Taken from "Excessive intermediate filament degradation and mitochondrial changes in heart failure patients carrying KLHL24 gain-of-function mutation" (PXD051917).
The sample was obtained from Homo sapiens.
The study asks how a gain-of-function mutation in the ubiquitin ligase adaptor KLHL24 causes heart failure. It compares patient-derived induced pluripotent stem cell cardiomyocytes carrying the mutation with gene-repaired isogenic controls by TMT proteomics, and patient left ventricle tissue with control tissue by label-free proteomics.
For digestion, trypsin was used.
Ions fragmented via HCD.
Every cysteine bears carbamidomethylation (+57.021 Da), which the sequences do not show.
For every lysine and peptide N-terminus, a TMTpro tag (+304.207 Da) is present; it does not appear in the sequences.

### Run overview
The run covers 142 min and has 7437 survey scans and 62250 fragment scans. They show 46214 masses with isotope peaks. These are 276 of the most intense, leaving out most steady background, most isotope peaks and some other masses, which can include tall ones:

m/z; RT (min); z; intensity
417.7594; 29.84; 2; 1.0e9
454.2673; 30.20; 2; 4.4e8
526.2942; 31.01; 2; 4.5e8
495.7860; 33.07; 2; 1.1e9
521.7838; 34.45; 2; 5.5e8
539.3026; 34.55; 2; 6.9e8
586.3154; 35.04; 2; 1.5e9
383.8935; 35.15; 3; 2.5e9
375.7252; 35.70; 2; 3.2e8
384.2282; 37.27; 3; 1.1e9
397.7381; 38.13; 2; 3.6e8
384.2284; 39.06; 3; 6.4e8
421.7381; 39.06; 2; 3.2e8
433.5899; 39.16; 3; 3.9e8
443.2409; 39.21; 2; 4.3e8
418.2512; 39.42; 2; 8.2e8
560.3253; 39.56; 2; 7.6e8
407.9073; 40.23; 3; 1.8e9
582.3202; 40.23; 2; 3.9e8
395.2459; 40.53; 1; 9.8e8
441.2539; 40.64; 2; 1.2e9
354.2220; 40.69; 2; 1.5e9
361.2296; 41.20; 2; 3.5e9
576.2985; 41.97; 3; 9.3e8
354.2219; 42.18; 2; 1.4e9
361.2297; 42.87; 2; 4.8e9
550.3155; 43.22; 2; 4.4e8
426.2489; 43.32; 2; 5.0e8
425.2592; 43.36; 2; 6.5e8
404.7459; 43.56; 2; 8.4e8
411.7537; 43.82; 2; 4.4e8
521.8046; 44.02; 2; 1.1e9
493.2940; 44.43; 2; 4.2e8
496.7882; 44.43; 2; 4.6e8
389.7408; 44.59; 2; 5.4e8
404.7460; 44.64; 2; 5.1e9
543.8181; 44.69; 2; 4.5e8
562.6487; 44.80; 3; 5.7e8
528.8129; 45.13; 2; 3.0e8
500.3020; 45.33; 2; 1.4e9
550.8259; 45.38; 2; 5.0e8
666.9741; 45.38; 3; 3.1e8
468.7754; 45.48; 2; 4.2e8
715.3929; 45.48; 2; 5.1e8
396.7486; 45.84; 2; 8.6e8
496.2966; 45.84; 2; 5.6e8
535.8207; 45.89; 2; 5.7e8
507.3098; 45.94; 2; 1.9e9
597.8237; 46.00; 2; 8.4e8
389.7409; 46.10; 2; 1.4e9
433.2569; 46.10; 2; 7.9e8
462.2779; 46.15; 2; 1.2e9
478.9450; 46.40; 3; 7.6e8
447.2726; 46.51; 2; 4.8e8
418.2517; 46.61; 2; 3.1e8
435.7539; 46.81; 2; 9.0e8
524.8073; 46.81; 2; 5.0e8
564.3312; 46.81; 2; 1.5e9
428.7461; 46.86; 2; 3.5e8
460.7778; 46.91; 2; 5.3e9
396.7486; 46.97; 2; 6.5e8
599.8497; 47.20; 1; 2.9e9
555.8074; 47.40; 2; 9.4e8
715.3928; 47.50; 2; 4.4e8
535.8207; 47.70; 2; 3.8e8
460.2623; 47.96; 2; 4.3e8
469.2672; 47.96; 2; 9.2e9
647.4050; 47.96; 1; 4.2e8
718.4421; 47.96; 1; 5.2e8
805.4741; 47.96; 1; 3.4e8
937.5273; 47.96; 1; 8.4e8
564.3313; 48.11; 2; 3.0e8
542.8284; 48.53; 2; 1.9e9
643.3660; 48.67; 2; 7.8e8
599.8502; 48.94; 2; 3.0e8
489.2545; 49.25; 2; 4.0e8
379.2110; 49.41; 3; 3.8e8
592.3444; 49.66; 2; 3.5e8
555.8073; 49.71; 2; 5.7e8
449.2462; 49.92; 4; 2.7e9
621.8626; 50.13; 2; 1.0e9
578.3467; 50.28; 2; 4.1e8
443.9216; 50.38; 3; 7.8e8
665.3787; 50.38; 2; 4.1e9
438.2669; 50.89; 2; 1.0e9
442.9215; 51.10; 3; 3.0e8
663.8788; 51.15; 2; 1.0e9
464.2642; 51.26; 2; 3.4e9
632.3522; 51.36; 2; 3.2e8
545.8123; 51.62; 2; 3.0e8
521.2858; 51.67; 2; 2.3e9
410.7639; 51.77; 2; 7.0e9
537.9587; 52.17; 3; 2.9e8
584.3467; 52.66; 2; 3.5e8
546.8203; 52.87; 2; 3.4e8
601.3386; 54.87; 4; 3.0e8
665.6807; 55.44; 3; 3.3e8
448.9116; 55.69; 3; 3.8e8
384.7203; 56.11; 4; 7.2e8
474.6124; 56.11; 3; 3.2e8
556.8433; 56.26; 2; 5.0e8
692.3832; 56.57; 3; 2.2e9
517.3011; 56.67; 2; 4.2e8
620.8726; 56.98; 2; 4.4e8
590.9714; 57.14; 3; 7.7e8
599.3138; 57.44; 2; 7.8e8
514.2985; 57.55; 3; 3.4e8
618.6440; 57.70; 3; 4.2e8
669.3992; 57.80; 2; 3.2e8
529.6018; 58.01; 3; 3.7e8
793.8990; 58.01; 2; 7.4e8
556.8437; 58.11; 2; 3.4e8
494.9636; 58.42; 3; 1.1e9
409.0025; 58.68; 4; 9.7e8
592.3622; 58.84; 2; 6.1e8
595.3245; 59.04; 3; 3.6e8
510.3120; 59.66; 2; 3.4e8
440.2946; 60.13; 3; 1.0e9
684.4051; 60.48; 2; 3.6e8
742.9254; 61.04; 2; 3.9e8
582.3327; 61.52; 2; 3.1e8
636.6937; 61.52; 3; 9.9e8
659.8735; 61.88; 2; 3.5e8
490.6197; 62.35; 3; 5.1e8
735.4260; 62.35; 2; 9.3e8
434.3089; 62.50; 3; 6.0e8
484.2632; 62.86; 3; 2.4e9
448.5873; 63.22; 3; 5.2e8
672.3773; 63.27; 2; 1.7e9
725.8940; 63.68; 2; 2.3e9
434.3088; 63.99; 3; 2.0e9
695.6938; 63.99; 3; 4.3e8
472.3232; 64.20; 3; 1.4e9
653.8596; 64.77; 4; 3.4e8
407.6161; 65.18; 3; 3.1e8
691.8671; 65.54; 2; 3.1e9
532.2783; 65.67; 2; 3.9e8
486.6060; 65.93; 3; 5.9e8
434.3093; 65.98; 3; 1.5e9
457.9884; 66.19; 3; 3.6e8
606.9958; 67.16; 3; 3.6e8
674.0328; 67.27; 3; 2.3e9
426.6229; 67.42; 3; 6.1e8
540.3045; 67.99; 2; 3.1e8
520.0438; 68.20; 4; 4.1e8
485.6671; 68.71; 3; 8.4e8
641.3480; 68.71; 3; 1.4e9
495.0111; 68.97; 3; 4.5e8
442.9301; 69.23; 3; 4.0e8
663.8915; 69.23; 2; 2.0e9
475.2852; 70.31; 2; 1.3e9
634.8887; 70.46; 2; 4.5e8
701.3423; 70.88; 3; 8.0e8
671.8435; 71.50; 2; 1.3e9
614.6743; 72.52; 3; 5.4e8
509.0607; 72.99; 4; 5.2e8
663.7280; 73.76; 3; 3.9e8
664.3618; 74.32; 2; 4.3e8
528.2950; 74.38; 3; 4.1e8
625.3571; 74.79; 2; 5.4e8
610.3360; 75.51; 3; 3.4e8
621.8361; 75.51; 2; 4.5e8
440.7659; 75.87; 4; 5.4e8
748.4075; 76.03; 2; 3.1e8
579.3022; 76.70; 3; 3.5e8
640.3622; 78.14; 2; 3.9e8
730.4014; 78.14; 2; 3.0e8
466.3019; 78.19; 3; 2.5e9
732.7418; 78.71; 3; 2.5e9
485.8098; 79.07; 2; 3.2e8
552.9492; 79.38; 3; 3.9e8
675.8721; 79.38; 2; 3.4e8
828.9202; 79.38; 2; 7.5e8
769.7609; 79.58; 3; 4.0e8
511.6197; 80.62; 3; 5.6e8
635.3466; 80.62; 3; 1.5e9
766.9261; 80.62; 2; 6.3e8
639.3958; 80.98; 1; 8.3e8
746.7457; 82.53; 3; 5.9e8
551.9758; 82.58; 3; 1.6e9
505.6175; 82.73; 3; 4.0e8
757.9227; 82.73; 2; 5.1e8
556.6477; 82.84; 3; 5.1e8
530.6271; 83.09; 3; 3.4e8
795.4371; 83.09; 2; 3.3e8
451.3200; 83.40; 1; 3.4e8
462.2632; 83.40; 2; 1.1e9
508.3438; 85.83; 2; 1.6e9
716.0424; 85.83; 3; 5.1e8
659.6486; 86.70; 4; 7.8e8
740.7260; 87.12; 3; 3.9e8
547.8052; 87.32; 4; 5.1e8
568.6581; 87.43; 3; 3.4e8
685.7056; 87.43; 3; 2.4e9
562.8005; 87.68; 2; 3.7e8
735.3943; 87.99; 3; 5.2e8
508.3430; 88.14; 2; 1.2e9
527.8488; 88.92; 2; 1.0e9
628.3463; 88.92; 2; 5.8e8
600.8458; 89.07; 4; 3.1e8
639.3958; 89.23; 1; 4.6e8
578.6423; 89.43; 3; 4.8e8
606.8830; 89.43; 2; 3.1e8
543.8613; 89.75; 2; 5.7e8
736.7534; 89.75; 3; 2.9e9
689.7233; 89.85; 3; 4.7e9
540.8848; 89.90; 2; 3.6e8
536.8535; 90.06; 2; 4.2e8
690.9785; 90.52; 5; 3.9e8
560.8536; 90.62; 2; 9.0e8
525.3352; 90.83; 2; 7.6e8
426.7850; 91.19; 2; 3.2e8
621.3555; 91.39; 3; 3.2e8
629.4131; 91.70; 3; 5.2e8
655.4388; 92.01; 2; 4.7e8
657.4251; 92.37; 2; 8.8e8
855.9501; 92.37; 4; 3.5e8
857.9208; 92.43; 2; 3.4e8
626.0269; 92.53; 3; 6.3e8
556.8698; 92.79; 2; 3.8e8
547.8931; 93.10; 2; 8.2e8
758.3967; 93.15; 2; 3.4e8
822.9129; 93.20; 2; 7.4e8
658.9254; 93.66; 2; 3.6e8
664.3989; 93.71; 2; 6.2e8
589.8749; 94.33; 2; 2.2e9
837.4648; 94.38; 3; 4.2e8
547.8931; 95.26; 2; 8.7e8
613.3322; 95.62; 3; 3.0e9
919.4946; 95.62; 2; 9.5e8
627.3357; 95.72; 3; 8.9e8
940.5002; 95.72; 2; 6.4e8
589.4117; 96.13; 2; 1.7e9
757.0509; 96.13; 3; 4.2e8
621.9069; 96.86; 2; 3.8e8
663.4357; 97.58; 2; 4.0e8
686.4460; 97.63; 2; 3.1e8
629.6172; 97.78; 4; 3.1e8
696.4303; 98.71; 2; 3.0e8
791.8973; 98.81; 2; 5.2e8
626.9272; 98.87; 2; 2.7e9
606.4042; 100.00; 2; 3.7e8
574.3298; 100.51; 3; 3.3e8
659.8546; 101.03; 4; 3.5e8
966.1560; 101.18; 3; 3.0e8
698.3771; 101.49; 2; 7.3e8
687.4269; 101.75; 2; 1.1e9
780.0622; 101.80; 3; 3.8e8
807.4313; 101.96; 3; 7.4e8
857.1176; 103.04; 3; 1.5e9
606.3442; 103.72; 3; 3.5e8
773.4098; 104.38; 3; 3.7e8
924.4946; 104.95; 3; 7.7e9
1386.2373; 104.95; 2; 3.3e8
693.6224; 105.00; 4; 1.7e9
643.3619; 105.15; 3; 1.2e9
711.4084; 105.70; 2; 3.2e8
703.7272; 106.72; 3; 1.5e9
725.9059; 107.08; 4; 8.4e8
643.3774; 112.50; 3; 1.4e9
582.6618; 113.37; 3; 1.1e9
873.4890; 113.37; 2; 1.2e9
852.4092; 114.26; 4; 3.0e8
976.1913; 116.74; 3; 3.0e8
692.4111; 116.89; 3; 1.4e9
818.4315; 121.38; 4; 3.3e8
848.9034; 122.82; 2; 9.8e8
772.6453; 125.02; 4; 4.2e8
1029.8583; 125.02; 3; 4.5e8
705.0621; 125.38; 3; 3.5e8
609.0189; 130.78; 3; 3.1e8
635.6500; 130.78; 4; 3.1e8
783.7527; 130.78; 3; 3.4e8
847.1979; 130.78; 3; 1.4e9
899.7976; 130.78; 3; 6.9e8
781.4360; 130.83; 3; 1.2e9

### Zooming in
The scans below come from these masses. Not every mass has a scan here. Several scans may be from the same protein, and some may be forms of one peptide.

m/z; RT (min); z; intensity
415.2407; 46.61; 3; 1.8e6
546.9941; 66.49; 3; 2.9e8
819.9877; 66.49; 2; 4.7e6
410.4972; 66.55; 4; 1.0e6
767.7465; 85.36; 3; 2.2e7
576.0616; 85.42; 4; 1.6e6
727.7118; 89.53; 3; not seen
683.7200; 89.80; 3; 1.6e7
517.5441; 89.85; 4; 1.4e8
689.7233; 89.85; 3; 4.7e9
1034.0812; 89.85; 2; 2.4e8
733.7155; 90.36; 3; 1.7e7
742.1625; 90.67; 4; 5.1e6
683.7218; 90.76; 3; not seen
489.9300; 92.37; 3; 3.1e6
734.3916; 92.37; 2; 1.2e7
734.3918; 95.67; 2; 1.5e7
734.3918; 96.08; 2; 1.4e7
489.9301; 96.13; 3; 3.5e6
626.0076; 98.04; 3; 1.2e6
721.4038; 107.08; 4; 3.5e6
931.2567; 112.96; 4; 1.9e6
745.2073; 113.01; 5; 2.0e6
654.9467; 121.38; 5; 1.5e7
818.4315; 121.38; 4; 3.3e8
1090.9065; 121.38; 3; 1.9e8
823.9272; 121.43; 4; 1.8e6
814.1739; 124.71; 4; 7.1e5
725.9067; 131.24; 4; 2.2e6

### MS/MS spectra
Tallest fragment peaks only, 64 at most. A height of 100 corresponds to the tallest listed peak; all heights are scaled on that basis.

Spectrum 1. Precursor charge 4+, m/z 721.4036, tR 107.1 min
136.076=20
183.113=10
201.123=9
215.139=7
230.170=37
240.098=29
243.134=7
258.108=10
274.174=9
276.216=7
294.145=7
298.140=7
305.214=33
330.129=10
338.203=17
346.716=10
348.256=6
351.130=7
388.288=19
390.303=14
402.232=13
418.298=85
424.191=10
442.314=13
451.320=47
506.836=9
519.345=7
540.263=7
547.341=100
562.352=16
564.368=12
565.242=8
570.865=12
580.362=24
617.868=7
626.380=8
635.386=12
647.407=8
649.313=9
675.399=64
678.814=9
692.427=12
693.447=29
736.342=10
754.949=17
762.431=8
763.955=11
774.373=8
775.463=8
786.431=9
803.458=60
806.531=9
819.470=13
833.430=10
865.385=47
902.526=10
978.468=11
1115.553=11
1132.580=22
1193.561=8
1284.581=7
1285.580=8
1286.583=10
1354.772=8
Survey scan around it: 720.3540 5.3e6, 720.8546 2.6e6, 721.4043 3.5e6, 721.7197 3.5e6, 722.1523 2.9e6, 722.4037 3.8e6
Proposed peptides:
1. LEQQVDDLEGS(-h2o)LEQEKK (prob. 45%)
2. LEQQVDDLEGSLE(-h2o)QEKK (prob. 25%)
3. LEQQVDDLE(-h2o)GSLEQEKK (prob. 10%)
4. none of these (prob. 20%)
Same sequence; the site is what is uncertain.
Marked peaks, taking the likeliest candidate:
| m/z | ion |
|---|---|
| 547.341 | b2 |
| 418.298 | b1 |
| 675.399 | b3 |
| 803.458 | b4 |
| 451.320 | y1 |
| 305.214 | tag ion |
| 240.098 | internal EQ-H2O |
| 1132.580 | b7 |
| 754.949 | y8++ |
| 562.352 | y4-NH3++ |
| 390.303 | a1 |
| 819.470 | y9++ |
| 442.314 | y2++ |
| 635.386 | y5++ |
| 570.865 | y4++ |
| 1115.553 | b7-NH3 |
| 183.113 | internal S(-h2o)L |
| 258.108 | internal EQ |
| 902.526 | b5 |
| 330.129 | internal VDD |
| 506.836 | y3++ |
| 786.431 | b4-NH3 |
| 626.380 | y5-H2O++ |
| 775.463 | a4 |
| 647.407 | a3 |
| 243.134 | internal LE |
| 215.139 | internal LE-CO |
| 519.345 | a2 |

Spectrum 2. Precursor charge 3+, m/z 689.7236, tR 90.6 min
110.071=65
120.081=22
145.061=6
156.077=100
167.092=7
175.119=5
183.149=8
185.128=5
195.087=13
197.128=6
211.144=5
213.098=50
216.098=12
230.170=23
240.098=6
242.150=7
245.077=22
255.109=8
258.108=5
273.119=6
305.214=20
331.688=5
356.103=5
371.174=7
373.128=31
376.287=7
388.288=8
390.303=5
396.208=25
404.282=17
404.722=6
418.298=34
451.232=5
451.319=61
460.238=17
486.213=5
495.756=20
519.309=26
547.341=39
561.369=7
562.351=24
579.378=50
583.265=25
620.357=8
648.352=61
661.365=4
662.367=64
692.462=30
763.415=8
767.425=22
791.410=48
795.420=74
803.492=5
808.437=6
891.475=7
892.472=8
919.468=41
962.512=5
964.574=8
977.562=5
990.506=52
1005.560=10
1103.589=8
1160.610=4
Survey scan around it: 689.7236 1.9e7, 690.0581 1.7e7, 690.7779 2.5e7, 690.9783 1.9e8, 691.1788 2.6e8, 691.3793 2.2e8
Proposed peptides:
1. IEDEQALGSQLQK (prob. 99%)
Marked peaks:
| m/z | ion |
|---|---|
| 662.367 | b3 |
| 451.319 | y1 |
| 990.506 | b6 |
| 579.378 | y2 |
| 791.410 | b4 |
| 919.468 | b5 |
| 547.341 | b2 |
| 418.298 | b1 |
| 692.462 | y3 |
| 562.351 | y2-NH3 |
| 305.214 | tag ion |
| 964.574 | y6 |
| 255.109 | internal GSQ-H2O |
| 1103.589 | b7 |
| 763.415 | a4 |
| 891.475 | a5 |
| 561.369 | y2-H2O |
| 242.150 | internal ALG |
| 273.119 | internal GSQ |
| 390.303 | a1 |
| 803.492 | y4-NH3 |
| 962.512 | a6 |
| 1160.610 | b8 |

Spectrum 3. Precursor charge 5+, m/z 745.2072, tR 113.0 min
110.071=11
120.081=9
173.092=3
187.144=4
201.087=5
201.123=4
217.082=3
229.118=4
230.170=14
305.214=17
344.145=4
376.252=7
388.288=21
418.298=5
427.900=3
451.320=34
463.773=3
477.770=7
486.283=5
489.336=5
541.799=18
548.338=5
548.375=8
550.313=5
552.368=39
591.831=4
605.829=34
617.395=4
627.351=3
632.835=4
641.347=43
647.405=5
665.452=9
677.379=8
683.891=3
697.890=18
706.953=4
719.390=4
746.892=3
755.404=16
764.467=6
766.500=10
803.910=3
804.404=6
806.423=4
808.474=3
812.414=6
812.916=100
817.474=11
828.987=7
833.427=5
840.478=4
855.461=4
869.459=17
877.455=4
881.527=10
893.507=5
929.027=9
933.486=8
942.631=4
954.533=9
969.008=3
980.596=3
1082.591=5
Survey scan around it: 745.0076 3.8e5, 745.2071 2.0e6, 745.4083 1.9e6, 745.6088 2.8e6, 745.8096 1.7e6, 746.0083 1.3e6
Proposed peptides:
1. ALQEAHQQALDDLQAEEDKVN(deam)TLTK (prob. 99%)
Marked peaks:
| m/z | ion |
|---|---|
| 812.916 | b12++ |
| 641.347 | b9++ |
| 552.368 | y2 |
| 605.829 | b8++ |
| 451.320 | y1 |
| 697.890 | b10++ |
| 541.799 | b7++ |
| 305.214 | tag ion |
| 869.459 | b13++ |
| 755.404 | b11++ |
| 110.071 | immonium H |
| 817.474 | b5 |
| 881.527 | y5 |
| 766.500 | y4 |
| 929.027 | y11++ |
| 665.452 | y3 |
| 954.533 | b6 |
| 933.486 | b14++ |
| 677.379 | internal EDK |
| 477.770 | b6++ |
| 828.987 | y9++ |
| 376.252 | b1 |
| 804.404 | b12-NH3++ |
| 764.467 | y8++ |
| 893.507 | y10++ |
| 201.087 | internal EA |
| 1082.591 | b7 |
| 489.336 | b2 |
| 548.338 | internal DK |
| 647.405 | internal DKV |
| 617.395 | b3 |
| 344.145 | internal LDD |
| 201.123 | internal LD-CO |
| 706.953 | y7++ |
| 806.423 | internal EEDK |
| 632.835 | b9-NH3++ |
| 229.118 | internal LD |
| 803.910 | b12-H2O++ |
| 173.092 | internal EA-CO |
| 980.596 | y6 |
| 746.892 | b11-NH3++ |
| 969.008 | b15++ |
| 217.082 | internal N(deam)T |

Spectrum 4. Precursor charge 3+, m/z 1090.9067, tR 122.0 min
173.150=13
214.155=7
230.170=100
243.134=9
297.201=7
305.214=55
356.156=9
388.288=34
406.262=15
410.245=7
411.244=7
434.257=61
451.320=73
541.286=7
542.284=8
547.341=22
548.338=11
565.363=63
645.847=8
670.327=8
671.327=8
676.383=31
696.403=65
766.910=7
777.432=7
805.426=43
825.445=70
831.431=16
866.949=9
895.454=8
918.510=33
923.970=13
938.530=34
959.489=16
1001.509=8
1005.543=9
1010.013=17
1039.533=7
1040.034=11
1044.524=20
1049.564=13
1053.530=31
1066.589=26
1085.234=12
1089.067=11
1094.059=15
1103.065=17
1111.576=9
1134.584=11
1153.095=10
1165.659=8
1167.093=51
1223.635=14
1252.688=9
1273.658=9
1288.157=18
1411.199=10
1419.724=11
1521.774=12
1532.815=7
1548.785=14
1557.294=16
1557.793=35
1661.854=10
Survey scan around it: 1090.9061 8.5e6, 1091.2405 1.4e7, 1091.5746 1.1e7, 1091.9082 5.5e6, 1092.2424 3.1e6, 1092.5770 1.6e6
Proposed peptides:
1. ELEEISERLEEAGGATSVQIEMNK (prob. 99%)
Marked peaks:
| m/z | ion |
|---|---|
| 451.320 | y1 |
| 825.445 | y4 |
| 696.403 | y3 |
| 565.363 | y2 |
| 434.257 | b1 |
| 305.214 | tag ion |
| 1167.093 | b19++ |
| 805.426 | b4 |
| 938.530 | y5 |
| 918.510 | b5 |
| 1053.530 | b17++ |
| 676.383 | b3 |
| 1066.589 | y6 |
| 547.341 | b2 |
| 1044.524 | b17-H2O++ |
| 1288.157 | b21++ |
| 1010.013 | b16++ |
| 1103.065 | b18++ |
| 959.489 | b15++ |
| 831.431 | b11++ |
| 1094.059 | b18-H2O++ |
| 406.262 | a1 |
| 1223.635 | b20++ |
| 923.970 | b14++ |
| 1049.564 | y6-NH3 |
| 1085.234 | precursor-NH3+++ |
| 548.338 | y2-NH3 |
| 1134.584 | b7 |
| 1661.854 | b11 |
| 243.134 | internal LE |
| 1005.543 | b6 |
| 1252.688 | y8 |
| 1273.658 | b8-NH3 |
| 866.949 | b12++ |
| 1001.509 | b16-NH3++ |
| 895.454 | b13++ |
| 1165.659 | y7 |
| 645.847 | b8++ |
| 766.910 | b10++ |
| 777.432 | a4 |
| 1532.815 | b10 |

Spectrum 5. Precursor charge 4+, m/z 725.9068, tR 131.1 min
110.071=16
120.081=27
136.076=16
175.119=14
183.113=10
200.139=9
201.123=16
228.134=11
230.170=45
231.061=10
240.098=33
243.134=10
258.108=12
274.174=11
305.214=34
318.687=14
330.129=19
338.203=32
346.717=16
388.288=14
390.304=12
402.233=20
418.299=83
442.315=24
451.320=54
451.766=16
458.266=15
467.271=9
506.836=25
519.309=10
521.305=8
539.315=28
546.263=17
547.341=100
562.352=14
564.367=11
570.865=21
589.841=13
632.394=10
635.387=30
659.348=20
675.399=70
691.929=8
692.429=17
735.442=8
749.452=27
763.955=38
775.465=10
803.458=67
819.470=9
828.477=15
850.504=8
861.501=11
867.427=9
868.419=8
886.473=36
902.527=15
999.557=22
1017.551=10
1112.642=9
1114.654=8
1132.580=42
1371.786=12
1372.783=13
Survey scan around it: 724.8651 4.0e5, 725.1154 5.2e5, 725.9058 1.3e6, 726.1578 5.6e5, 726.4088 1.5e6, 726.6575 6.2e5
Proposed peptides:
1. LEQQVDDLEGSLEQEKK (prob. 99%)
Marked peaks:
| m/z | ion |
|---|---|
| 547.341 | b2 |
| 418.299 | b1 |
| 675.399 | b3 |
| 803.458 | b4 |
| 451.320 | y1 |
| 1132.580 | b7 |
| 763.955 | y8++ |
| 305.214 | tag ion |
| 240.098 | internal EQ-H2O |
| 635.387 | y5++ |
| 506.836 | y3++ |
| 442.315 | y2++ |
| 570.865 | y4++ |
| 330.129 | internal VDD |
| 201.123 | internal SL |
| 828.477 | y9++ |
| 902.527 | b5 |
| 562.352 | y4-NH3++ |
| 258.108 | internal EQ |
| 390.304 | a1 |
| 228.134 | internal QV |
| 243.134 | internal LE |
| 183.113 | internal SL-H2O |
| 1017.551 | b6 |
| 231.061 | internal DD |
| 775.465 | a4 |
| 200.139 | internal QV-CO |
| 819.470 | y9-H2O++ |
| 735.442 | y7++ |
| 691.929 | y6++ |

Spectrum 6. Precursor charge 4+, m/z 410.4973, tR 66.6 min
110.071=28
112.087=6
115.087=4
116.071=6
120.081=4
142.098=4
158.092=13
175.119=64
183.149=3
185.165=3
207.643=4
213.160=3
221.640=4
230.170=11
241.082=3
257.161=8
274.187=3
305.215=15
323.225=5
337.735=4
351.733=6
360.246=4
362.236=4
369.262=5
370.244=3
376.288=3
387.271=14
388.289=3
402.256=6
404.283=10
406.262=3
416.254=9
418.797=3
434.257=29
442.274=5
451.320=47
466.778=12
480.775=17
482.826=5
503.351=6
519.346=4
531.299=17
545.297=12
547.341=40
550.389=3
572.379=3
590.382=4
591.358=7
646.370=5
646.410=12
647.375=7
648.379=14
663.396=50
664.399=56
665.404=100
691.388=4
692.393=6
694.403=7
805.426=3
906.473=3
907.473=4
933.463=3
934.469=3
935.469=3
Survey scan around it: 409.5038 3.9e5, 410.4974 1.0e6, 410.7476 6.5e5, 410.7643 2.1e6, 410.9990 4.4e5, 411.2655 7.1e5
Proposed peptides:
1. RQLEEEVK (prob. 90%)
Marked peaks:
| m/z | ion |
|---|---|
| 451.320 | y1 |
| 480.775 | b5++ |
| 305.215 | tag ion |
| 545.297 | b6++ |
| 416.254 | b4++ |
| 112.087 | immonium R-NH3 |
| 351.733 | b3++ |
| 550.389 | y2 |

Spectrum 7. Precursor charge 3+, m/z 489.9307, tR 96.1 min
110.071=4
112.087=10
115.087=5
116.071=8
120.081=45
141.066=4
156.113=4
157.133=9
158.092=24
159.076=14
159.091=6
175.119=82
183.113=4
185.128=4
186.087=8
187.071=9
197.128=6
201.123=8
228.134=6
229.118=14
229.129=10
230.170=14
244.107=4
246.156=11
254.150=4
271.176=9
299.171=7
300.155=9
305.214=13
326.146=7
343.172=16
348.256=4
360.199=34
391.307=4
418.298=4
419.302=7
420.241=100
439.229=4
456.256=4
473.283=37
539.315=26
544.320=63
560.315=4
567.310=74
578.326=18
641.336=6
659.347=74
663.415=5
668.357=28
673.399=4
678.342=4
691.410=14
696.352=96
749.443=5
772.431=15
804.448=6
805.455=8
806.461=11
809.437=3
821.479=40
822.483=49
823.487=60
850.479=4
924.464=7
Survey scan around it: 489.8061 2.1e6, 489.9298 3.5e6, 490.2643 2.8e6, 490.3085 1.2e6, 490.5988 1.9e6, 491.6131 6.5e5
Proposed peptides:
1. DFELN(deam)ALNAR (prob. 99%)
Marked peaks:
| m/z | ion |
|---|---|
| 420.241 | b1 |
| 696.352 | b3 |
| 175.119 | y1 |
| 567.310 | b2 |
| 659.347 | y6 |
| 544.320 | y5 |
| 120.081 | immonium F |
| 473.283 | y4 |
| 360.199 | y3 |
| 668.357 | a3 |
| 539.315 | a2 |
| 158.092 | y1-NH3 |
| 343.172 | y3-NH3 |
| 772.431 | y7 |
| 229.118 | internal LN(deam) |
| 159.076 | internal N(deam)A-CO |
| 305.214 | tag ion |
| 246.156 | y2 |
| 229.129 | y2-NH3 |
| 112.087 | immonium R-NH3 |
| 300.155 | internal LN(deam)A |
| 187.071 | internal N(deam)A |
| 157.133 | internal AL-CO |
| 186.087 | internal NA |
| 201.123 | internal LN(deam)-CO |
| 299.171 | internal ALN |
| 924.464 | b5 |
| 228.134 | internal LN |
| 185.128 | internal AL |
| 456.256 | y4-NH3 |
| 678.342 | b3-H2O |
| 809.437 | b4 |

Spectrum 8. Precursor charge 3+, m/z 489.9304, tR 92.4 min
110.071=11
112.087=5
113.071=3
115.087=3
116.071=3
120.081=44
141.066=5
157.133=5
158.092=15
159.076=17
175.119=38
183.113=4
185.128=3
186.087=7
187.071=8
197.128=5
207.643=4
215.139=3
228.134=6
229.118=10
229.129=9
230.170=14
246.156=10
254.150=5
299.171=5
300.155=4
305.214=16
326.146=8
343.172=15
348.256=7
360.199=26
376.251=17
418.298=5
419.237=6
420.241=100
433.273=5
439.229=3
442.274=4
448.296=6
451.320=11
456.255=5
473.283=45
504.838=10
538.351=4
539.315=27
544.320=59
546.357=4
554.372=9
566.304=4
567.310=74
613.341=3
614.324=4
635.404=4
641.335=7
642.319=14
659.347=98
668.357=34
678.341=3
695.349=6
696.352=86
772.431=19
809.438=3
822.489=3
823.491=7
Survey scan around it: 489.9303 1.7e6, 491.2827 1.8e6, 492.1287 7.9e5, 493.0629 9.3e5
Same precursor as scan 7, but 4 min earlier. Recurring here: scan 7's b4, y1, y2, y3, y4, y5, y6 and y7.
Proposed peptides:
1. DFELN(deam)ALNAR (prob. 99%)
Marked peaks:
| m/z | ion |
|---|---|
| 420.241 | b1 |
| 659.347 | y6 |
| 696.352 | b3 |
| 567.310 | b2 |
| 544.320 | y5 |
| 473.283 | y4 |
| 120.081 | immonium F |
| 175.119 | y1 |
| 668.357 | a3 |
| 539.315 | a2 |
| 360.199 | y3 |
| 772.431 | y7 |
| 159.076 | internal N(deam)A-CO |
| 305.214 | tag ion |
| 158.092 | y1-NH3 |
| 343.172 | y3-NH3 |
| 642.319 | y6-NH3 |
| 246.156 | y2 |
| 229.118 | internal LN(deam) |
| 229.129 | y2-NH3 |
| 187.071 | internal N(deam)A |
| 186.087 | internal NA |
| 228.134 | internal LN |
| 157.133 | internal AL-CO |
| 112.087 | immonium R-NH3 |
| 299.171 | internal ALN |
| 456.255 | y4-NH3 |
| 300.155 | internal LN(deam)A |
| 678.341 | b3-H2O |
| 809.438 | b4 |
| 185.128 | internal AL |

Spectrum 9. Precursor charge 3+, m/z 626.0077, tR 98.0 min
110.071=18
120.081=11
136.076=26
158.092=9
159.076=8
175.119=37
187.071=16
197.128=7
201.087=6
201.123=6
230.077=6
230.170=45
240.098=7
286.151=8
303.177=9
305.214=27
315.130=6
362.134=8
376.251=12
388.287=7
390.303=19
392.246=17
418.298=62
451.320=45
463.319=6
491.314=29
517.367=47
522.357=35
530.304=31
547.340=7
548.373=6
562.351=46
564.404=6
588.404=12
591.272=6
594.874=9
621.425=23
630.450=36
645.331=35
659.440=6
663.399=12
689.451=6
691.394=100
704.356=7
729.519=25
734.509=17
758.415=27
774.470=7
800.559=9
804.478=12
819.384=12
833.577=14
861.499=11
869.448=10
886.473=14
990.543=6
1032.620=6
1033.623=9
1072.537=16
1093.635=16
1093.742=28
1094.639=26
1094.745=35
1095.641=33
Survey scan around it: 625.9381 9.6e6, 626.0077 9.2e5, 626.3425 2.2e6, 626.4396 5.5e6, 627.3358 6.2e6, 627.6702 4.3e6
Proposed peptides:
1. SVAELGEQIDNLQR (prob. 99%)
Marked peaks:
| m/z | ion |
|---|---|
| 691.394 | b4 |
| 562.351 | b3 |
| 175.119 | y1 |
| 645.331 | y5 |
| 530.304 | y4 |
| 491.314 | b2 |
| 305.214 | tag ion |
| 758.415 | y6 |
| 392.246 | b1 |
| 1072.537 | y9 |
| 886.473 | y7 |
| 804.478 | b5 |
| 663.399 | a4 |
| 861.499 | b6 |
| 869.448 | y7-NH3 |
| 303.177 | y2 |
| 158.092 | y1-NH3 |
| 286.151 | y2-NH3 |
| 990.543 | b7 |
| 315.130 | internal GEQ |
| 463.319 | a2 |

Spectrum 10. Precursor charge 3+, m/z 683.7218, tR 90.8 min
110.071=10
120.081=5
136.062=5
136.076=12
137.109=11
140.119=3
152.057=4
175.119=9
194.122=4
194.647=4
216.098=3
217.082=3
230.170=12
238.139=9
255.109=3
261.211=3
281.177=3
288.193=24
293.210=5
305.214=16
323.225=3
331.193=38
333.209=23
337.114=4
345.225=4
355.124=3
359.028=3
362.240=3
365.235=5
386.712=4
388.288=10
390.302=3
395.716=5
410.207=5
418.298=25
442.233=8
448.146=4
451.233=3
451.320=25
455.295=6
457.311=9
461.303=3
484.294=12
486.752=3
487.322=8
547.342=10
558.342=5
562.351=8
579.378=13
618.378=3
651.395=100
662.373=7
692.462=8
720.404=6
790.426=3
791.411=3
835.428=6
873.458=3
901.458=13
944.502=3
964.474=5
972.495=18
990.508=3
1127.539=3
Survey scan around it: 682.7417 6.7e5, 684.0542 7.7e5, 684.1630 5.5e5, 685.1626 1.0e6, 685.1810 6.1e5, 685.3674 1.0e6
Proposed peptides: unidentified

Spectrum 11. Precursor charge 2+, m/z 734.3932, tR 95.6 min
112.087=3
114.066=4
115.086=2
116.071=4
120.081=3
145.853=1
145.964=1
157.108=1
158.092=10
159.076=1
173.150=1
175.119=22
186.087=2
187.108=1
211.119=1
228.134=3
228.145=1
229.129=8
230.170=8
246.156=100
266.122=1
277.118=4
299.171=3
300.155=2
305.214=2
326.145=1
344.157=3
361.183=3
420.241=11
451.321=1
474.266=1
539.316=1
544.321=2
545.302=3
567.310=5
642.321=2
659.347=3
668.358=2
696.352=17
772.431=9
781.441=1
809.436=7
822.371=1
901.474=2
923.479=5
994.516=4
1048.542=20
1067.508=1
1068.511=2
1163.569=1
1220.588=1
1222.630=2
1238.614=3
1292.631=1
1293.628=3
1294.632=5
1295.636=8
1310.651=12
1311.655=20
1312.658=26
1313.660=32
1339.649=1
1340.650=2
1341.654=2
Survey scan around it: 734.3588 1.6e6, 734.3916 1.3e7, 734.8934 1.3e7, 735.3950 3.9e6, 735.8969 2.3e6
Same neutral mass as scan 7, in a different charge state and at about the same time. A modification may sit on another residue here, which would move the fragments between the two sites. Shared peaks include that scan's b1, b2, b3, b4, y1, y2, y6 and y7.
Proposed peptides:
1. DFELNALN(deam)AR (prob. 99%)
Marked peaks:
| m/z | ion |
|---|---|
| 246.156 | y2 |
| 175.119 | y1 |
| 1048.542 | y9 |
| 696.352 | b3 |
| 420.241 | b1 |
| 158.092 | y1-NH3 |
| 772.431 | y7 |
| 229.129 | y2-NH3 |
| 809.436 | b4 |
| 923.479 | b5 |
| 567.310 | b2 |
| 994.516 | b6 |
| 277.118 | internal FE |
| 361.183 | y3 |
| 344.157 | y3-NH3 |
| 112.087 | immonium R-NH3 |
| 228.134 | internal LN |
| 120.081 | immonium F |
| 545.302 | y5 |
| 659.347 | y6 |
| 299.171 | internal LNA |
| 642.321 | y6-NH3 |
| 305.214 | tag ion |
| 1222.630 | b8 |
| 668.358 | a3 |
| 300.155 | internal ALN(deam) |
| 901.474 | y8 |
| 186.087 | internal NA |
| 474.266 | y4 |
| 157.108 | y1-H2O |
| 539.316 | a2 |
| 781.441 | a4 |
| 228.145 | y2-H2O |

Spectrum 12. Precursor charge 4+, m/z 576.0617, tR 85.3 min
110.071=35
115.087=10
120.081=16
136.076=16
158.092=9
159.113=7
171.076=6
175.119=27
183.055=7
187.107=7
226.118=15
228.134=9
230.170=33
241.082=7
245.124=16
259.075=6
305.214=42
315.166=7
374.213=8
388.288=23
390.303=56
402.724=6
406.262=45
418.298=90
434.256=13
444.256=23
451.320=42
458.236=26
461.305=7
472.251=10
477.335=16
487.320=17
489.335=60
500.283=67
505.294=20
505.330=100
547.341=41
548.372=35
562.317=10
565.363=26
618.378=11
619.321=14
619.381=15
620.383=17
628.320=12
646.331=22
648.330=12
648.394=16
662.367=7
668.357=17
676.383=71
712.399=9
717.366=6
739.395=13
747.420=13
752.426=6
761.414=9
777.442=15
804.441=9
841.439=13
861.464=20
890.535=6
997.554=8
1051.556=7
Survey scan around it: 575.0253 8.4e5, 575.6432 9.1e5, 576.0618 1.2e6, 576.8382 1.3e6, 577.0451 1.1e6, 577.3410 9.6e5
Proposed peptides:
1. LEEAGGATSVQIEM(ox)NK (prob. 99%)
Marked peaks:
| m/z | ion |
|---|---|
| 418.298 | b1 |
| 676.383 | b3 |
| 390.303 | a1 |
| 451.320 | y1 |
| 305.214 | tag ion |
| 547.341 | b2 |
| 565.363 | y2 |
| 861.464 | b6 |
| 648.394 | a3 |
| 777.442 | y4-CH4SO |
| 841.439 | y4 |
| 747.420 | b4 |
| 712.399 | y3 |
| 804.441 | b5 |
| 315.166 | internal SVQ |

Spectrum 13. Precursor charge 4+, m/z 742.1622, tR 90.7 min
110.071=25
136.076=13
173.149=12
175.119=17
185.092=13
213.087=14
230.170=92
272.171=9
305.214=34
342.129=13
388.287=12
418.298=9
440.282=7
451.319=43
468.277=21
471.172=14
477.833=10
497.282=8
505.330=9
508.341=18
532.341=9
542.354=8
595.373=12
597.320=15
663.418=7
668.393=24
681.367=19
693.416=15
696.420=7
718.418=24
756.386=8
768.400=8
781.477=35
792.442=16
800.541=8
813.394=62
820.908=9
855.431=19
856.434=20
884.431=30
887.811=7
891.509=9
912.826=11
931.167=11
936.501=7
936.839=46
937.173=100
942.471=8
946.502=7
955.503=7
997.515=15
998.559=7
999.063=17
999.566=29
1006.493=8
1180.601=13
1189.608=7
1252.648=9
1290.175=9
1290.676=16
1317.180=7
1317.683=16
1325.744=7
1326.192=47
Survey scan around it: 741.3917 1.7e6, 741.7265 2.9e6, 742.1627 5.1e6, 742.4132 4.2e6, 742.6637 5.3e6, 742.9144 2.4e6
Proposed peptides:
1. YETDAIQRTEELEEAKK (prob. 99%)
Marked peaks:
| m/z | ion |
|---|---|
| 813.394 | b4 |
| 451.319 | y1 |
| 305.214 | tag ion |
| 884.431 | b5 |
| 718.418 | y13+++ |
| 468.277 | b1 |
| 856.434 | a5 |
| 597.320 | b2 |
| 997.515 | b6 |
| 136.076 | immonium Y |
| 477.833 | y3++ |
| 820.908 | b11++ |
| 1006.493 | b14++ |
| 756.386 | b10++ |
| 542.354 | y4++ |
| 663.418 | y6++ |
| 440.282 | a1 |

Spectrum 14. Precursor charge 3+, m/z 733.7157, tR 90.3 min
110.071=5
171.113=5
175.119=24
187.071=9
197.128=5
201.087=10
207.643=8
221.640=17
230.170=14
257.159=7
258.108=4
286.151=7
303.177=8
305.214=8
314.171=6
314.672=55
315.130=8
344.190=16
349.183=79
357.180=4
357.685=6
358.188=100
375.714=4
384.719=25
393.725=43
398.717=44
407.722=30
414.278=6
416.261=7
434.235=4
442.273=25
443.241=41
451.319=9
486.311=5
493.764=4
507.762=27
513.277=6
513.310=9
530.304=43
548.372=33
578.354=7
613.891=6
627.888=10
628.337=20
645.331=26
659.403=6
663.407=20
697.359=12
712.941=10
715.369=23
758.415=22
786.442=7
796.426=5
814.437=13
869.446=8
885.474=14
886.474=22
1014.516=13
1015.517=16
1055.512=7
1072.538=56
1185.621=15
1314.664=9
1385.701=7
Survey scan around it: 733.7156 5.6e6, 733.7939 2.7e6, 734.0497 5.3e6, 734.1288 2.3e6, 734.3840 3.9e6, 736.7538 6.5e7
Against scan 9, this peptide measures about 323.12 Da heavier. Shared peaks include scan 9's y1, y2, y4, y5, y6, y7 and y9. Moved by the same mass: that scan's b1 to 715.369 (b4 here), b2 to 814.437 (b5 here), b3 to 885.474 (b6 here), b4 to 1014.516 (b7 here).
Proposed peptides:
1. HADSVAELGEQIDNLQR (prob. 99%)
Marked peaks:
| m/z | ion |
|---|---|
| 358.188 | b4++ |
| 349.183 | b4-H2O++ |
| 1072.538 | y9 |
| 314.672 | b3++ |
| 398.717 | b5-H2O++ |
| 530.304 | y4 |
| 443.241 | b6++ |
| 407.722 | b5++ |
| 507.762 | b7++ |
| 645.331 | y5 |
| 442.273 | b1 |
| 175.119 | y1 |
| 715.369 | b4 |
| 886.474 | y7 |
| 758.415 | y6 |
| 628.337 | b3 |
| 221.640 | b1++ |
| 1015.517 | y8 |
| 1185.621 | y10 |
| 885.474 | b6 |
| 1014.516 | b7 |
| 814.437 | b5 |
| 697.359 | b4-H2O |
| 201.087 | internal AE |
| 187.071 | internal AD |
| 513.310 | b2 |
| 1314.664 | y11 |
| 303.177 | y2 |
| 869.446 | y7-NH3 |
| 305.214 | tag ion |
| 315.130 | internal GEQ |
| 257.159 | b2++ |
| 1385.701 | y12 |
| 286.151 | y2-NH3 |
| 1055.512 | y9-NH3 |
| 416.261 | y3 |
| 786.442 | a5 |
| 314.171 | internal AEL |
| 414.278 | a1 |
| 513.277 | y4-NH3 |
| 796.426 | b5-H2O |
| 171.113 | internal VA |
| 110.071 | immonium H |
| 434.235 | b6-H2O++ |
| 258.108 | internal EQ |

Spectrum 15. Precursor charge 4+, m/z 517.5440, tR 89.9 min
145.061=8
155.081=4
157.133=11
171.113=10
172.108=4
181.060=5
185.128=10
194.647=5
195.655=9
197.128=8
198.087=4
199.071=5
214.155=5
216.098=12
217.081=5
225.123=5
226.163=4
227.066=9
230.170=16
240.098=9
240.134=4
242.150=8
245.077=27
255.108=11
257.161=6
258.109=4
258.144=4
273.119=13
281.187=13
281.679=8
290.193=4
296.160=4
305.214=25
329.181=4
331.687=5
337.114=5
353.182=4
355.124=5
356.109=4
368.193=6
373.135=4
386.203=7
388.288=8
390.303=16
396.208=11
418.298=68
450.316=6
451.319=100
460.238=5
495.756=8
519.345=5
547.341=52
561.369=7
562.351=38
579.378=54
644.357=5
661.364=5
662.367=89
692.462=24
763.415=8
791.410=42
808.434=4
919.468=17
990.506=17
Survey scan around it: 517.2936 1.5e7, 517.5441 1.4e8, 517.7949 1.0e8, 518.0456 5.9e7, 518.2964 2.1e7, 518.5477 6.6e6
Same neutral mass as scan 2, in a different charge state. Shared peaks include scan 2's b2, b3, b4, b5, b6, y1, y2 and y3.
Proposed peptides:
1. IEDEQALGSQLQK (prob. 99%)
Marked peaks:
| m/z | ion |
|---|---|
| 451.319 | y1 |
| 662.367 | b3 |
| 418.298 | b1 |
| 579.378 | y2 |
| 547.341 | b2 |
| 791.410 | b4 |
| 562.351 | y2-NH3 |
| 245.077 | internal ED |
| 305.214 | tag ion |
| 692.462 | y3 |
| 990.506 | b6 |
| 919.468 | b5 |
| 390.303 | a1 |
| 273.119 | internal GSQ |
| 216.098 | internal SQ |
| 157.133 | internal AL-CO |
| 255.108 | internal GSQ-H2O |
| 185.128 | internal AL |
| 171.113 | internal LG |
| 227.066 | internal ED-H2O |
| 240.098 | internal EQ-H2O |
| 281.679 | y2-NH3++ |
| 763.415 | a4 |
| 242.150 | internal QL |
| 145.061 | internal GS |
| 561.369 | y2-H2O |
| 386.203 | internal LGSQ |
| 217.081 | internal ED-CO |
| 644.357 | b3-H2O |
| 355.124 | internal DEQ-H2O |
| 519.345 | a2 |
| 214.155 | internal QL-CO |
| 198.087 | internal SQ-H2O |
| 258.109 | internal EQ |
| 240.134 | internal LGS-H2O |
| 329.181 | internal SQL |
| 373.135 | internal DEQ |
| 290.193 | y2++ |
| 226.163 | y1++ |
| 258.144 | internal LGS |

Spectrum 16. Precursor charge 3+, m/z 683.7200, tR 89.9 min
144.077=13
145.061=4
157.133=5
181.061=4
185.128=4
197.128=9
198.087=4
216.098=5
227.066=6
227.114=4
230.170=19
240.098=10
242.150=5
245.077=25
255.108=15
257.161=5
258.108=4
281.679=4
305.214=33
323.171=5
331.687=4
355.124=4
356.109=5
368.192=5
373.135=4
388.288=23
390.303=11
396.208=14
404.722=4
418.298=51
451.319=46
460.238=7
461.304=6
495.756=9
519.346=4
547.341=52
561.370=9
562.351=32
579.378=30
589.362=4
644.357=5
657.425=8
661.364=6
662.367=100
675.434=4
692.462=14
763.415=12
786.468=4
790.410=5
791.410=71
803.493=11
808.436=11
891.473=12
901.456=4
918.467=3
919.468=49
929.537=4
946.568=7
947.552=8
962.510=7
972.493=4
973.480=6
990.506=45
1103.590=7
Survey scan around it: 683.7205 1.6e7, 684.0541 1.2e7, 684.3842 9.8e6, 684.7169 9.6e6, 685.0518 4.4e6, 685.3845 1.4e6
Relative to scan 15, the neutral mass is about 18.01 Da lighter. Recurring here: that scan's b2, b3, b4, b5, b6, y1, y2 and y3.
Proposed peptides:
1. IEDEQALGS(-h2o)QLQK (prob. 90%)
Marked peaks:
| m/z | ion |
|---|---|
| 662.367 | b3 |
| 791.410 | b4 |
| 547.341 | b2 |
| 418.298 | b1 |
| 919.468 | b5 |
| 451.319 | y1 |
| 990.506 | b6 |
| 305.214 | tag ion |
| 562.351 | y2-NH3 |
| 579.378 | y2 |
| 245.077 | internal ED |
| 255.108 | internal GS(-h2o)Q |
| 692.462 | y3 |
| 763.415 | a4 |
| 891.473 | a5 |
| 803.493 | y4-NH3 |
| 390.303 | a1 |
| 240.098 | internal EQ-H2O |
| 561.370 | y2-H2O |
| 962.510 | a6 |
| 946.568 | y6 |
| 1103.590 | b7 |
| 227.066 | internal ED-H2O |
| 973.480 | b6-NH3 |
| 157.133 | internal AL-CO |
| 644.357 | b3-H2O |
| 368.192 | internal LGS(-h2o)Q |
| 242.150 | internal QL |
| 675.434 | y3-NH3 |
| 198.087 | internal S(-h2o)Q |
| 972.493 | b6-H2O |
| 355.124 | internal DEQ-H2O |
| 281.679 | y2-NH3++ |
| 258.108 | internal EQ |
| 185.128 | internal AL |
| 901.456 | b5-H2O |
| 929.537 | y6-NH3 |
| 519.346 | a2 |
| 373.135 | internal DEQ |

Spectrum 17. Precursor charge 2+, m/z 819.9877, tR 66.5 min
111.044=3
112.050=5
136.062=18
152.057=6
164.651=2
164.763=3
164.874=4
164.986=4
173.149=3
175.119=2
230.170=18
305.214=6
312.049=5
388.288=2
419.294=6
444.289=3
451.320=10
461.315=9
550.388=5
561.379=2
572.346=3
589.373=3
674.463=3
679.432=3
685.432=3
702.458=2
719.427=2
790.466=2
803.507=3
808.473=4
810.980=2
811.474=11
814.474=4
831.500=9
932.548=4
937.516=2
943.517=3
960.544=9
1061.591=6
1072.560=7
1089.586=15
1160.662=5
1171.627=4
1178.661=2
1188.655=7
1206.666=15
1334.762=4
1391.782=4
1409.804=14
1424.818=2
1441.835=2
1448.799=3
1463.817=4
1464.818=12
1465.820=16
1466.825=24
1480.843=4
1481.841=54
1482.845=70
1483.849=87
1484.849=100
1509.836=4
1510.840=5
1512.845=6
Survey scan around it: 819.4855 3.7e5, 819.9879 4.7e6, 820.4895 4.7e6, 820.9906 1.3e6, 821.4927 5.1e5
Proposed peptides:
1. RQLEEEVK (prob. 99%)
Marked peaks:
| m/z | ion |
|---|---|
| 1089.586 | b6 |
| 811.474 | precursor-NH3++ |
| 451.320 | y1 |
| 831.500 | b4 |
| 960.544 | b5 |
| 461.315 | b1 |
| 1072.560 | b6-NH3 |
| 1188.655 | b7 |
| 1061.591 | a6 |
| 305.214 | tag ion |
| 1160.662 | a7 |
| 550.388 | y2 |
| 814.474 | b4-NH3 |
| 808.473 | y4 |
| 932.548 | a5 |
| 1171.627 | b7-NH3 |
| 943.517 | b5-NH3 |
| 685.432 | b3-NH3 |
| 572.346 | b2-NH3 |
| 803.507 | a4 |
| 589.373 | b2 |
| 679.432 | y3 |
| 674.463 | a3 |
| 702.458 | b3 |
| 1178.661 | y7 |
| 810.980 | precursor-H2O++ |
| 937.516 | y5 |
| 561.379 | a2 |
| 790.466 | y4-H2O |

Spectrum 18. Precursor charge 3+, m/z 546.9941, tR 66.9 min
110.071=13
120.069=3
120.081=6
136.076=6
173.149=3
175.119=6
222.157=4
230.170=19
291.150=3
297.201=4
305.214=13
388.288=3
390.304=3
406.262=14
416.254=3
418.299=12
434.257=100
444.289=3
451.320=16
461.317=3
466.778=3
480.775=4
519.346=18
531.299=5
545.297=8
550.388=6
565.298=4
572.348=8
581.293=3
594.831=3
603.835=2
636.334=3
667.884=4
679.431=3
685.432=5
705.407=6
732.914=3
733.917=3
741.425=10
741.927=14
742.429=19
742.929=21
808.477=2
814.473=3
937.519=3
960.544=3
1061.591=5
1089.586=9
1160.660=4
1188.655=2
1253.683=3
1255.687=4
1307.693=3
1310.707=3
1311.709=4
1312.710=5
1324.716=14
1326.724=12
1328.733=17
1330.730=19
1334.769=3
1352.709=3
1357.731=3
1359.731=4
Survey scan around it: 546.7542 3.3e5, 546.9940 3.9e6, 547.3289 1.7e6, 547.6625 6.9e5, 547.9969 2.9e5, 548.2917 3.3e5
Same neutral mass as scan 6, in a different charge state and at about the same time. Recurring here: scan 6's b4++, b5++, b6++, y1 and y2.
Proposed peptides:
1. RQLEEEVK (prob. 99%)
Marked peaks:
| m/z | ion |
|---|---|
| 451.320 | y1 |
| 305.214 | tag ion |
| 1089.586 | b6 |
| 545.297 | b6++ |
| 572.348 | b2-NH3 |
| 550.388 | y2 |
| 685.432 | b3-NH3 |
| 1061.591 | a6 |
| 1160.660 | a7 |
| 480.775 | b5++ |
| 416.254 | b4++ |
| 679.431 | y3 |
| 937.519 | y5 |
| 814.473 | b4-NH3 |
| 594.831 | b7++ |
| 960.544 | b5 |
| 461.317 | b1 |
| 1188.655 | b7 |
| 808.477 | y4 |

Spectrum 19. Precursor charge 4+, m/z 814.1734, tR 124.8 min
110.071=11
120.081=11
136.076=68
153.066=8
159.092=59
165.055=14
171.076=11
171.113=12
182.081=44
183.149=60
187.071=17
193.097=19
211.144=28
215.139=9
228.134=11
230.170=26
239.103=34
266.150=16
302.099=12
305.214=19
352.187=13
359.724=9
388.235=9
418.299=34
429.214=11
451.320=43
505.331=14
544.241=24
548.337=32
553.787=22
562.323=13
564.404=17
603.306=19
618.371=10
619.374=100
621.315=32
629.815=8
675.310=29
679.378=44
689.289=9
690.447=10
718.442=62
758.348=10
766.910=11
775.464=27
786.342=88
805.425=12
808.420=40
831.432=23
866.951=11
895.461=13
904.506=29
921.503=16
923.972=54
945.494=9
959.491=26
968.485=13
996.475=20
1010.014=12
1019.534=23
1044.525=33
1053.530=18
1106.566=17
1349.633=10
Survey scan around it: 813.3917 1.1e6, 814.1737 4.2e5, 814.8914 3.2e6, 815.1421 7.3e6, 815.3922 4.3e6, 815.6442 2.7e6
Compared with scan 4, the neutral mass is about 17.03 Da lighter. Shared peaks include that scan's b11++, b12++, b13++, b14++, b15++, b16++, b17++ and y1. Shifted by that mass: that scan's y2 to 548.337, y3 to 679.378, y4 to 808.420, y5 to 921.503.
Proposed peptides:
1. ELEEISERLEEAGGATSVQIEMN(-nh3)K (prob. 75%)
2. none of these (prob. 25%)
Marked peaks:
| m/z | ion |
|---|---|
| 923.972 | b14++ |
| 679.378 | y3 |
| 451.320 | y1 |
| 808.420 | y4 |
| 1044.525 | b17-H2O++ |
| 548.337 | y2 |
| 959.491 | b15++ |
| 831.432 | b11++ |
| 305.214 | tag ion |
| 1053.530 | b17++ |
| 921.503 | y5 |
| 895.461 | b13++ |
| 805.425 | b4 |
| 1010.014 | b16++ |
| 766.910 | b10++ |
| 866.951 | b12++ |

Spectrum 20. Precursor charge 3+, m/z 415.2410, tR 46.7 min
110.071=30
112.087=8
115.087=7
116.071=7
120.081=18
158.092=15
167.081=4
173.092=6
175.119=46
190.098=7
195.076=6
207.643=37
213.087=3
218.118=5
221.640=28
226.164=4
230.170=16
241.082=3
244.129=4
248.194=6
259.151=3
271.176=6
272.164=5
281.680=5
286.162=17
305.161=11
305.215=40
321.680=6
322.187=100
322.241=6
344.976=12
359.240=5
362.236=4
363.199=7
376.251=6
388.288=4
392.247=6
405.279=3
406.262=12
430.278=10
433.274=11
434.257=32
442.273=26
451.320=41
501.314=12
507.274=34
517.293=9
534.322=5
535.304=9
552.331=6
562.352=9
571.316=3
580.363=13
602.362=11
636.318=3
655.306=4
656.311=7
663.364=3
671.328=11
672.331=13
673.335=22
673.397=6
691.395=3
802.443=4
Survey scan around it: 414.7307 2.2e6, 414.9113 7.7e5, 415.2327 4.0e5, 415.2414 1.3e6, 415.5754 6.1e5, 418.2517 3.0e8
Proposed peptides:
1. HEATAAALR (prob. 99%)
Marked peaks:
| m/z | ion |
|---|---|
| 175.119 | y1 |
| 305.215 | tag ion |
| 110.071 | immonium H |
| 221.640 | b1++ |
| 442.273 | b1 |
| 286.162 | b2++ |
| 158.092 | y1-NH3 |
| 501.314 | y5 |
| 602.362 | y6 |
| 430.278 | y4 |
| 535.304 | b8++ |
| 112.087 | immonium R-NH3 |
| 363.199 | b4-H2O++ |
| 673.397 | y7 |
| 271.176 | y2-NH3 |
| 321.680 | b3++ |
| 359.240 | y3 |
| 244.129 | internal ATA |
| 802.443 | y8 |
| 571.316 | b2 |

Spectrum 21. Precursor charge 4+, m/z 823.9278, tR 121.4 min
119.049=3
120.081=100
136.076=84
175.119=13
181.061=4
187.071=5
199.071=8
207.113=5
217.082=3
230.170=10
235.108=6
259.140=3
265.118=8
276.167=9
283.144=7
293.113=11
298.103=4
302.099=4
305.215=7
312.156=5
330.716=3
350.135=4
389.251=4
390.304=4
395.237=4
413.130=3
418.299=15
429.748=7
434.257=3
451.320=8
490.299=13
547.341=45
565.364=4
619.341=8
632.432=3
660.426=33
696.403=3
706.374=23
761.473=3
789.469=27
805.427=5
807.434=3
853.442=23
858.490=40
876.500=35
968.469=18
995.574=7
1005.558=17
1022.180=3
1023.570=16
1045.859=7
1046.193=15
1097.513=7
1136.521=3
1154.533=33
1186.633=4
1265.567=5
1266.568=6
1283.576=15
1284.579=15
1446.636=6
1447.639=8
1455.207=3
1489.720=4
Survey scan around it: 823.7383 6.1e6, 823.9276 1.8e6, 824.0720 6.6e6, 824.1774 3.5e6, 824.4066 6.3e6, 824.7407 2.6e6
Proposed peptides:
1. ELEEISERLEEAGGATSVQIEMNK, carrying a sodium ion in place of a proton (+21.982 Da) at an undetermined site (prob. 40%)
2. none of these (prob. 60%)
Marked peaks:
| m/z | ion |
|---|---|
| 547.341 | b2 |
| 451.320 | y1 |
| 305.215 | tag ion |
| 805.427 | b4 |
| 565.364 | y2 |
| 434.257 | b1 |
| 696.403 | y3 |

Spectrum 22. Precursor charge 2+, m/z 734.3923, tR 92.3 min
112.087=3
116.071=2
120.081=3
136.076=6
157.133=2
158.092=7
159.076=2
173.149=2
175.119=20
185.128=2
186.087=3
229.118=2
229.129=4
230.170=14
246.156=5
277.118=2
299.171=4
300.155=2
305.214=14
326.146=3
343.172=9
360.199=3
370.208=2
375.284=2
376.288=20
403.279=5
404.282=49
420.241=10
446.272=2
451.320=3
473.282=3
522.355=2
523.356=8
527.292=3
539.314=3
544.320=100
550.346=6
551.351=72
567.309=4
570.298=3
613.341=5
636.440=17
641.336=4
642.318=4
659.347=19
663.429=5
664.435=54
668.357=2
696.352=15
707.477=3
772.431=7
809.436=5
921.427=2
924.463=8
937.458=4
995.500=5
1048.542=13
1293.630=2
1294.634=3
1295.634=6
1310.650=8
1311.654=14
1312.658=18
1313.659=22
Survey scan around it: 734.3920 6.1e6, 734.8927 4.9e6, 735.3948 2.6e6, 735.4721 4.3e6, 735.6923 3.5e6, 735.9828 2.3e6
Same neutral mass as scan 7, at another charge, but 4 min earlier. Recurring here: that scan's b5, y1, y2, y3, y4, y5, y6 and y7.
Proposed peptides:
1. DFELN(deam)ALNAR (prob. 99%)
Marked peaks:
| m/z | ion |
|---|---|
| 544.320 | y5 |
| 175.119 | y1 |
| 659.347 | y6 |
| 696.352 | b3 |
| 305.214 | tag ion |
| 1048.542 | y9 |
| 420.241 | b1 |
| 343.172 | y3-NH3 |
| 924.463 | b5 |
| 772.431 | y7 |
| 158.092 | y1-NH3 |
| 995.500 | b6 |
| 809.436 | b4 |
| 246.156 | y2 |
| 299.171 | internal ALN |
| 567.309 | b2 |
| 642.318 | y6-NH3 |
| 229.129 | y2-NH3 |
| 527.292 | y5-NH3 |
| 112.087 | immonium R-NH3 |
| 120.081 | immonium F |
| 539.314 | a2 |
| 360.199 | y3 |
| 473.282 | y4 |
| 668.357 | a3 |
| 370.208 | internal ALNA |
| 300.155 | internal LN(deam)A |

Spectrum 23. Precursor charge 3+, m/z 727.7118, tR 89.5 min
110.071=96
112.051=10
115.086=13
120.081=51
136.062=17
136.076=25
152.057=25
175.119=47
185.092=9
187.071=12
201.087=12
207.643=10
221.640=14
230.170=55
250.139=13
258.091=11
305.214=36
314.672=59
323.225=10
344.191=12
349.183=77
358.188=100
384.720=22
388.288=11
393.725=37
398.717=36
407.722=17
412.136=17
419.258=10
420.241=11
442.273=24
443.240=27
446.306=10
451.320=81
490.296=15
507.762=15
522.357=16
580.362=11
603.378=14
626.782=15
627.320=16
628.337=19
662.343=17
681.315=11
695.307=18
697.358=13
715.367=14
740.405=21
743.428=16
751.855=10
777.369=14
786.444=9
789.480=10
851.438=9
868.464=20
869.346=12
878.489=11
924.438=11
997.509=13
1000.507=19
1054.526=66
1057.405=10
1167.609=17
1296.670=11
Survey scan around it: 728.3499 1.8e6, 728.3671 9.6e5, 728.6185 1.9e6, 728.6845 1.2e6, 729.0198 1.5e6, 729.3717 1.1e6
Relative to scan 14, this peptide measures about 18.01 Da lighter. The peaks in common include scan 14's b3, b3++, b4, b4++, b5++, b6++, b7++ and y1. Shifted by that mass: that scan's y5 to 627.320, y6 to 740.405, y7 to 868.464, y8 to 997.509, y9 to 1054.526.
Proposed peptides:
1. HADSVAELGEQID(-h2o)NLQR (prob. 85%)
2. none of these (prob. 15%)
Marked peaks:
| m/z | ion |
|---|---|
| 358.188 | b4++ |
| 110.071 | immonium H |
| 349.183 | b4-H2O++ |
| 1054.526 | y9 |
| 314.672 | b3++ |
| 175.119 | y1 |
| 398.717 | b5-H2O++ |
| 305.214 | tag ion |
| 443.240 | b6++ |
| 442.273 | b1 |
| 740.405 | y6 |
| 868.464 | y7 |
| 628.337 | b3 |
| 1167.609 | y10 |
| 407.722 | b5++ |
| 627.320 | y5 |
| 507.762 | b7++ |
| 715.367 | b4 |
| 221.640 | b1++ |
| 997.509 | y8 |
| 697.358 | b4-H2O |
| 187.071 | internal AD |
| 201.087 | internal AE |
| 851.438 | y7-NH3 |

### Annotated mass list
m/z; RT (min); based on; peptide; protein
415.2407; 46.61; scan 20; HEATAAALR; MYH7 (or a close relative)
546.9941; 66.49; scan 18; RQLEEEVK; MYH7
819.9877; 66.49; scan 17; RQLEEEVK; MYH7
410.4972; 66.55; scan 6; RQLEEEVK; MYH7
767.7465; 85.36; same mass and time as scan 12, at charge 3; LEEAGGATSVQIEM(ox)NK; MYH7 (or a close relative)
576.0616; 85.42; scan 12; LEEAGGATSVQIEM(ox)NK; MYH7 (or a close relative)
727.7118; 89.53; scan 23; HADSVAELGEQID(-h2o)NLQR; MYH7 (or a close relative)
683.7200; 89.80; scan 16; IEDEQALGS(-h2o)QLQK; MYH7
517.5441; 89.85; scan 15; IEDEQALGSQLQK; MYH7
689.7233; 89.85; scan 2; IEDEQALGSQLQK; MYH7
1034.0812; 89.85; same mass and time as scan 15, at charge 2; IEDEQALGSQLQK; MYH7
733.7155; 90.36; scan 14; HADSVAELGEQIDNLQR; MYH7 (or a close relative)
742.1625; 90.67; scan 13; YETDAIQRTEELEEAKK; MYH7 (or a close relative)
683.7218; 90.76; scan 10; unassigned; -
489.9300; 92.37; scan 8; DFELN(deam)ALNAR; MYH7
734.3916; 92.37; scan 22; DFELN(deam)ALNAR; MYH7
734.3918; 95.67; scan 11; DFELNALN(deam)AR; MYH7
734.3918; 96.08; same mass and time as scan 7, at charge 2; DFELN(deam)ALNAR; MYH7
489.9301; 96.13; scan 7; DFELN(deam)ALNAR; MYH7
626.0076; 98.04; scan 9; SVAELGEQIDNLQR; MYH7 (or a close relative)
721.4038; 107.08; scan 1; LEQQVDDLEGS(-h2o)LEQEKK (site uncertain); MYH7 (or a close relative)
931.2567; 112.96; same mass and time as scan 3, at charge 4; ALQEAHQQALDDLQAEEDKVN(deam)TLTK; MYH7
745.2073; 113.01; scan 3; ALQEAHQQALDDLQAEEDKVN(deam)TLTK; MYH7
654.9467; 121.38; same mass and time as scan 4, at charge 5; ELEEISERLEEAGGATSVQIEMNK; MYH7 (or a close relative)
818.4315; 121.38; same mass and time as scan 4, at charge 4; ELEEISERLEEAGGATSVQIEMNK; MYH7 (or a close relative)
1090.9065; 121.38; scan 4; ELEEISERLEEAGGATSVQIEMNK; MYH7 (or a close relative)
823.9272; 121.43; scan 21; ELEEISERLEEAGGATSVQIEMNK plus a sodium ion in place of a proton (+21.982 Da), site not determined (only a guess); MYH7 (or a close relative), if the peptide is right
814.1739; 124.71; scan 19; ELEEISERLEEAGGATSVQIEMN(-nh3)K (uncertain); MYH7 (or a close relative), if the peptide is right
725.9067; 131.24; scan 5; LEQQVDDLEGSLEQEKK; MYH7 (or a close relative)

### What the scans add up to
- Scans 1, 2, 3, 4, 5, 6, 7, 8, 9, 11, 12, 13, 14, 15, 16, 17, 18, 20, 22 and 23: 11 peptides of Myosin-7 (MYH7, P12883). These scans cover residues 998-1022, 1027-1043, 1084-1106, 1142-1165, 1185-1193, 1196-1212, 1317-1324 and 1375-1391 of its 1935 residues. 7 of the peptides could also come from a close relative. Scans 19 and 21 may belong here too.